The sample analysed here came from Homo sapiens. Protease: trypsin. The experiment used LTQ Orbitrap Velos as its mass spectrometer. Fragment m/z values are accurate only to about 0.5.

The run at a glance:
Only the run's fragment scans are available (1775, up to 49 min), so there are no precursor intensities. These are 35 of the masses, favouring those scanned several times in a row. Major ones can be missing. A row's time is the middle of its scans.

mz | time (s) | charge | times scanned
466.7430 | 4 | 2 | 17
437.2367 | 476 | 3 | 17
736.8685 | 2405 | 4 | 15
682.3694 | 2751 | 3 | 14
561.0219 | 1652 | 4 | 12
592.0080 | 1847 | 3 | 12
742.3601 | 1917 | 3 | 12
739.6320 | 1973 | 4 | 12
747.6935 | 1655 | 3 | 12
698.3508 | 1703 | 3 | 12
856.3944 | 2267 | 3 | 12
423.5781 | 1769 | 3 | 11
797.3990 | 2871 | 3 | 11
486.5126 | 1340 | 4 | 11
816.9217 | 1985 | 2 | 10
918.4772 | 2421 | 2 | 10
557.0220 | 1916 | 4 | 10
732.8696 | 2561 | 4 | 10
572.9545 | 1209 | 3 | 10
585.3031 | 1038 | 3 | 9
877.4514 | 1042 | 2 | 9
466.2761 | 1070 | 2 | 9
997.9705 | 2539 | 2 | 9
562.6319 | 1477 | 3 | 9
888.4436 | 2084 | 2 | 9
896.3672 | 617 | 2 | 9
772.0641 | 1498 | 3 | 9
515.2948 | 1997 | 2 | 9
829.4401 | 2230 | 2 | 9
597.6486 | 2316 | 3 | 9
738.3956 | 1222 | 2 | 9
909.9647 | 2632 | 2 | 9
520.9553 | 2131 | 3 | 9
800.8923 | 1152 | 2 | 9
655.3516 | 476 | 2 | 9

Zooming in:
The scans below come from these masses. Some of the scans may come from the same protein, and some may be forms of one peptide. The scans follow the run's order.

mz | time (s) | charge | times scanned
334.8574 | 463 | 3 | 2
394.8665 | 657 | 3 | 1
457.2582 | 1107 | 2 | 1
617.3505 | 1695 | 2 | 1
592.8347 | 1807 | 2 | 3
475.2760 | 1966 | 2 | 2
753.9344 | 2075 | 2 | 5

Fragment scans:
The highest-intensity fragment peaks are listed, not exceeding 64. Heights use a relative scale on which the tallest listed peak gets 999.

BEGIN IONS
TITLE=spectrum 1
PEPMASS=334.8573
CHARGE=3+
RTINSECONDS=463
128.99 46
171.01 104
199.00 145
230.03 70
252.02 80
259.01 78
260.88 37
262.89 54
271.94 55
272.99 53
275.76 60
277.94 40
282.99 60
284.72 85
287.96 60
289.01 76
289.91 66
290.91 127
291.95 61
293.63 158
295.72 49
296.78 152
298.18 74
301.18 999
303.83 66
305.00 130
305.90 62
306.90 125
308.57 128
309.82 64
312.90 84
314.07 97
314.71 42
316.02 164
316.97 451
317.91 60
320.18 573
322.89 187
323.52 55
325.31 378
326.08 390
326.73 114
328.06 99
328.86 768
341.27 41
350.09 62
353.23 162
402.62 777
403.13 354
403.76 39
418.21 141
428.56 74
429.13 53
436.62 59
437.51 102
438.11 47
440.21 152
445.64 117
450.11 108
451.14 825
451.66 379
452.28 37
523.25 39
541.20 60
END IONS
Sequence: KTDNVVQAK (confidence 60%); or something else (confidence 40%)
Peak assignments:
b3-NH3 or y3-H2O 328.06
precursor-H2O+++ 328.86

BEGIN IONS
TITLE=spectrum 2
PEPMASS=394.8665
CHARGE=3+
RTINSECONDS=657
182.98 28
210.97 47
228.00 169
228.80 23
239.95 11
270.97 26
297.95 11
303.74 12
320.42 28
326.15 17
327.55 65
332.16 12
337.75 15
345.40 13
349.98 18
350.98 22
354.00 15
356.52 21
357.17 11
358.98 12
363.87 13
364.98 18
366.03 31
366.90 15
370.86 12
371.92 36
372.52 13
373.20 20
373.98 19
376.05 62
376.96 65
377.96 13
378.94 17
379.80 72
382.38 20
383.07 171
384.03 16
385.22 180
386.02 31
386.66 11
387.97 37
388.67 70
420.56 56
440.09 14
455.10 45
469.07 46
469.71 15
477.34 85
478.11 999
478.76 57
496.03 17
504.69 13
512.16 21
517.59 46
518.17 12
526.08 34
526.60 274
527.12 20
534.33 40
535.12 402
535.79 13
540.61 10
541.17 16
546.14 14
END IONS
Sequence: no reliable match

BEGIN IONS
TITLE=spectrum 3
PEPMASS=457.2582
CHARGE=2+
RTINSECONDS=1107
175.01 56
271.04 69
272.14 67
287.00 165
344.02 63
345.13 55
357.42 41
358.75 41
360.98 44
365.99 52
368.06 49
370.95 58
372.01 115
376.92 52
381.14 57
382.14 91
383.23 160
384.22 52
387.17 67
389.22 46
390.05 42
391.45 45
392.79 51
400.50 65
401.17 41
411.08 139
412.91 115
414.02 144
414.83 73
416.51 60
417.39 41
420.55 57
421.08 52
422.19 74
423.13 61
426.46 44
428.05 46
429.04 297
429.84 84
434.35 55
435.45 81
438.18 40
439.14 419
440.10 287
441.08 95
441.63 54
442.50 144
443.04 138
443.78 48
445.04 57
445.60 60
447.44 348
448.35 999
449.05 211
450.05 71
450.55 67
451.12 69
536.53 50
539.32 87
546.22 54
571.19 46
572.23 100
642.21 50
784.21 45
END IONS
Sequence: EALSAVAPR (confidence 70%); or something else (confidence 30%)
Peak assignments:
y1 +R 175.01
y4 +VAP 442.50
b4 401.17
b6 +AV 571.19
b7 +A 642.21
b4-H2O 383.23
precursor-H2O++ 448.35
precursor-NH3++ 449.05
b4-H2O iso1 384.22

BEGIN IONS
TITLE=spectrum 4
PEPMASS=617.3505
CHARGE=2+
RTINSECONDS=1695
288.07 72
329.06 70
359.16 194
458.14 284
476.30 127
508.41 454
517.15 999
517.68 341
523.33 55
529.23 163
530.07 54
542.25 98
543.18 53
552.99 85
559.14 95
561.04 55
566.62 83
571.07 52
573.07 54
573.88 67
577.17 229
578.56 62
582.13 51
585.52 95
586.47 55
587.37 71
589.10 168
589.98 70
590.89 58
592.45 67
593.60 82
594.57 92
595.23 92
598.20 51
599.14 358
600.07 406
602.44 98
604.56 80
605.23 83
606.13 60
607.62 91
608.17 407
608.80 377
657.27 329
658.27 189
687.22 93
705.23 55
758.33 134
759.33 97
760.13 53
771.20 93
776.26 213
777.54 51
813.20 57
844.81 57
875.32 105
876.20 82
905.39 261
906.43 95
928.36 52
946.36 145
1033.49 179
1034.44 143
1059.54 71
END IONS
Sequence: SLQKKASTSAGR (confidence 25%); or FKTVGITSAPGR (confidence 10%); or something else (confidence 65%)
Peak assignments (best match):
y8 777.54
y9 +K 905.39
y10 +Q 1033.49
y10++ 517.15
y11++ +L 573.88
b3 +SLQ 329.06
b5 +KK 585.52
b11 1059.54
y10-H2O++ 508.41
precursor-H2O++ 608.17
y9 iso1 906.43
y10 iso1 1034.44

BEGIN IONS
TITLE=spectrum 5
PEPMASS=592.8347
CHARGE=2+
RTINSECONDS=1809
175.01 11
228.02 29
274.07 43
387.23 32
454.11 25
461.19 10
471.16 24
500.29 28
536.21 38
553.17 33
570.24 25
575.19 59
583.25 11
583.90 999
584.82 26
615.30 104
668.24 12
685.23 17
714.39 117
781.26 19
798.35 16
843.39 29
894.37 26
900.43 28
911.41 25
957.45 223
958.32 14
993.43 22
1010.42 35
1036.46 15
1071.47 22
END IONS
Sequence: NLQDVVERVL (confidence 99%)
Peak assignments:
y3 +RVL 387.23
y5 +VE 615.30
y6 +V 714.39
y8 +QD 957.45
b2 +NL 228.02
b4 +QD 471.16
b5 +V 570.24
b7 +VE 798.35
b4-NH3 454.11
b5-NH3 553.17
b9-NH3 1036.46
precursor-H2O++ 583.90
y8 iso1 958.32

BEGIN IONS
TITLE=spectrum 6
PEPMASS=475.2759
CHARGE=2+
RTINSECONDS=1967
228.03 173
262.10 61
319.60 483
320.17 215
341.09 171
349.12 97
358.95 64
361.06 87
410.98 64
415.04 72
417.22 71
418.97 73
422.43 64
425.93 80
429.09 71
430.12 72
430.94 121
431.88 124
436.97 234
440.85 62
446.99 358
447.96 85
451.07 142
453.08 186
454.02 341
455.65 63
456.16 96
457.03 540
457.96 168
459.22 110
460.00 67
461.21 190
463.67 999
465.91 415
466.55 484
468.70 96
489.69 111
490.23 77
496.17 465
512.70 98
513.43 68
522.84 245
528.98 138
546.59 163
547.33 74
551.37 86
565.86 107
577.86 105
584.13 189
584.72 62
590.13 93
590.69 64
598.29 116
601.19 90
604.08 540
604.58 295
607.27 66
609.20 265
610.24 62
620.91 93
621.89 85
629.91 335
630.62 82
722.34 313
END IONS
Sequence: INLLFSSR (confidence 99%)
Peak assignments:
y2 +SR 262.10
y3 +S 349.12
y4 +F 496.17
y5 +L 609.20
y6 +L 722.34
b2 +IN 228.03
b3 +L 341.09
b5 +LF 601.19
precursor-H2O++ 466.55
y5 iso1 610.24

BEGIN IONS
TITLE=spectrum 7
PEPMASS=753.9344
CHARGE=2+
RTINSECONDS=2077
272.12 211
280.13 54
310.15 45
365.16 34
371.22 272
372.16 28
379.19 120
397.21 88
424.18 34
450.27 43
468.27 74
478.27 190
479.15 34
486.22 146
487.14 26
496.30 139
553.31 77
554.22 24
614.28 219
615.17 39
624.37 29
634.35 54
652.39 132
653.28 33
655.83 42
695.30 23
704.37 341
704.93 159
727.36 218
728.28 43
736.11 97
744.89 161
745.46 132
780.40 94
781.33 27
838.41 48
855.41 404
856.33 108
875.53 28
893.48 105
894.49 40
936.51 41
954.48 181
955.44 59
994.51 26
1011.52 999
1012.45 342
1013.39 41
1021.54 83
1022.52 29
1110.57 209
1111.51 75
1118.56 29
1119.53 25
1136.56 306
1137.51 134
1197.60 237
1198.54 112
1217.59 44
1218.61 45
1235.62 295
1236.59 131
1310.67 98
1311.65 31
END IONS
Sequence: VPLSVGVQLQDVPR (confidence 99%)
Peak assignments:
y2 +PR 272.12
y3 +V 371.22
y4 +D 486.22
y5 +Q 614.28
y6 +L 727.36
y7 +Q 855.41
y8 +V 954.48
y9 +G 1011.52
y10 +V 1110.57
y11 +S 1197.60
y12 +L 1310.67
y12++ 655.83
y13++ +P 704.37
b3 +VPL 310.15
b4 +S 397.21
b5 +V 496.30
b6 +G 553.31
b7 +V 652.39
b8 +Q 780.40
b9 +L 893.48
b10 +Q 1021.54
b11 +D 1136.56
b12 +V 1235.62
y7-NH3 838.41
y8-H2O 936.51
y9-NH3 994.51
b4-H2O 379.19
b5-H2O 478.27
b7-H2O 634.35
b9-H2O 875.53
b11-H2O 1118.56
b12-H2O 1217.59
b12-NH3 1218.61
a7 624.37
precursor-H2O++ 744.89
y3 iso1 372.16
b5-H2O iso1 479.15
y4 iso1 487.14
b6 iso1 554.22
y5 iso1 615.17
b7 iso1 653.28
y6 iso1 728.28
b8 iso1 781.33
y7 iso1 856.33
b9 iso1 894.49
y8 iso1 955.44
y9 iso1 1012.45
b10 iso1 1022.52
y10 iso1 1111.51
b11 iso1 1137.51
y11 iso1 1198.54
b12 iso1 1236.59
y12 iso1 1311.65

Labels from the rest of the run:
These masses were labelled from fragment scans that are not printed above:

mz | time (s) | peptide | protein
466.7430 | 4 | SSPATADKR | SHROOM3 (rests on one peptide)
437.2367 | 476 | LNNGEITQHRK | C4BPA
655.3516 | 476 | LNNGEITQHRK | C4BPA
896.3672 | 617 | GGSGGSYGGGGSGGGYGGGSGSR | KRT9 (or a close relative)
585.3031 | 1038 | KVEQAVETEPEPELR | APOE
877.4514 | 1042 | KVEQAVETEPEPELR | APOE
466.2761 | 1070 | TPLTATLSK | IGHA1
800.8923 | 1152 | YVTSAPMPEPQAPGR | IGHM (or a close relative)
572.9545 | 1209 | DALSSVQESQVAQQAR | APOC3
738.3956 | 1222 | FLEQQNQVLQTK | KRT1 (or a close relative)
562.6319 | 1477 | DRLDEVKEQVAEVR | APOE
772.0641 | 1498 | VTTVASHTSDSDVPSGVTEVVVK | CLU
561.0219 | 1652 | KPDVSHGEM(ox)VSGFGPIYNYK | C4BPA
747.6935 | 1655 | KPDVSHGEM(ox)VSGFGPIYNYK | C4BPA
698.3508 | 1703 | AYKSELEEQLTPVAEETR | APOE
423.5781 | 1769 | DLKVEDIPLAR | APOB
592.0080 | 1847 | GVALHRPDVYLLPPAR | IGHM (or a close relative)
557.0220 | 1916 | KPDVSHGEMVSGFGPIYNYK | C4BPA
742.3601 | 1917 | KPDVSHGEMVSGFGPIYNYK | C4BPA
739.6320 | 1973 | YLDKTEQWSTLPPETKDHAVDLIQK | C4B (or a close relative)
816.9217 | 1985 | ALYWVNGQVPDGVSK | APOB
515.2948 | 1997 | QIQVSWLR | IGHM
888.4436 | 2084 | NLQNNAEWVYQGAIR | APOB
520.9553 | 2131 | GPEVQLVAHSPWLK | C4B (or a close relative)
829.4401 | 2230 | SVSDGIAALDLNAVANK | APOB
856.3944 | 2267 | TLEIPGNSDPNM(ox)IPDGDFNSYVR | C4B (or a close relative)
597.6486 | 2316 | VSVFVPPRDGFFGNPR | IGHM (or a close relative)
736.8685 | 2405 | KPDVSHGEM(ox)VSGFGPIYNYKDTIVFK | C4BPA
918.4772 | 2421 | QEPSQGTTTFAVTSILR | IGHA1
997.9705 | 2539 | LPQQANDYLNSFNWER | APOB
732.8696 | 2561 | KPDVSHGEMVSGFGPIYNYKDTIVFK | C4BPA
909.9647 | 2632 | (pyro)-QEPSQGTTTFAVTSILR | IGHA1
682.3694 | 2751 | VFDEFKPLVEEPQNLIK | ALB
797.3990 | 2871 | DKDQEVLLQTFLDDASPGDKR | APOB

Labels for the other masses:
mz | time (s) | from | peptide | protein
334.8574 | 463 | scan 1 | KTDNVVQAK (uncertain) | SYNE1, if the peptide is right
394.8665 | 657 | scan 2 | not assigned | -
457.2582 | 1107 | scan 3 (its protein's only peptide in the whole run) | EALSAVAPR (uncertain) | SYNJ2, if the peptide is right (rests on one peptide)
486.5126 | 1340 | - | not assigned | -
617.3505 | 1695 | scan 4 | SLQKKASTSAGR (only a guess) | -
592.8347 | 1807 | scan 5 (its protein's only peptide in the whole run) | NLQDVVERVL | LIG3 (rests on one peptide)
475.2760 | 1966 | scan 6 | INLLFSSR | C4B (or a close relative)
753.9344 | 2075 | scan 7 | VPLSVGVQLQDVPR | C4B (or a close relative)

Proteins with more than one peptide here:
- Scans 6 and 7: 2 peptides of Complement C4-B (C4B, P0C0L5). These scans cover residues 35-48 and 130-137 of its 1744 residues. Each could also come from a close relative.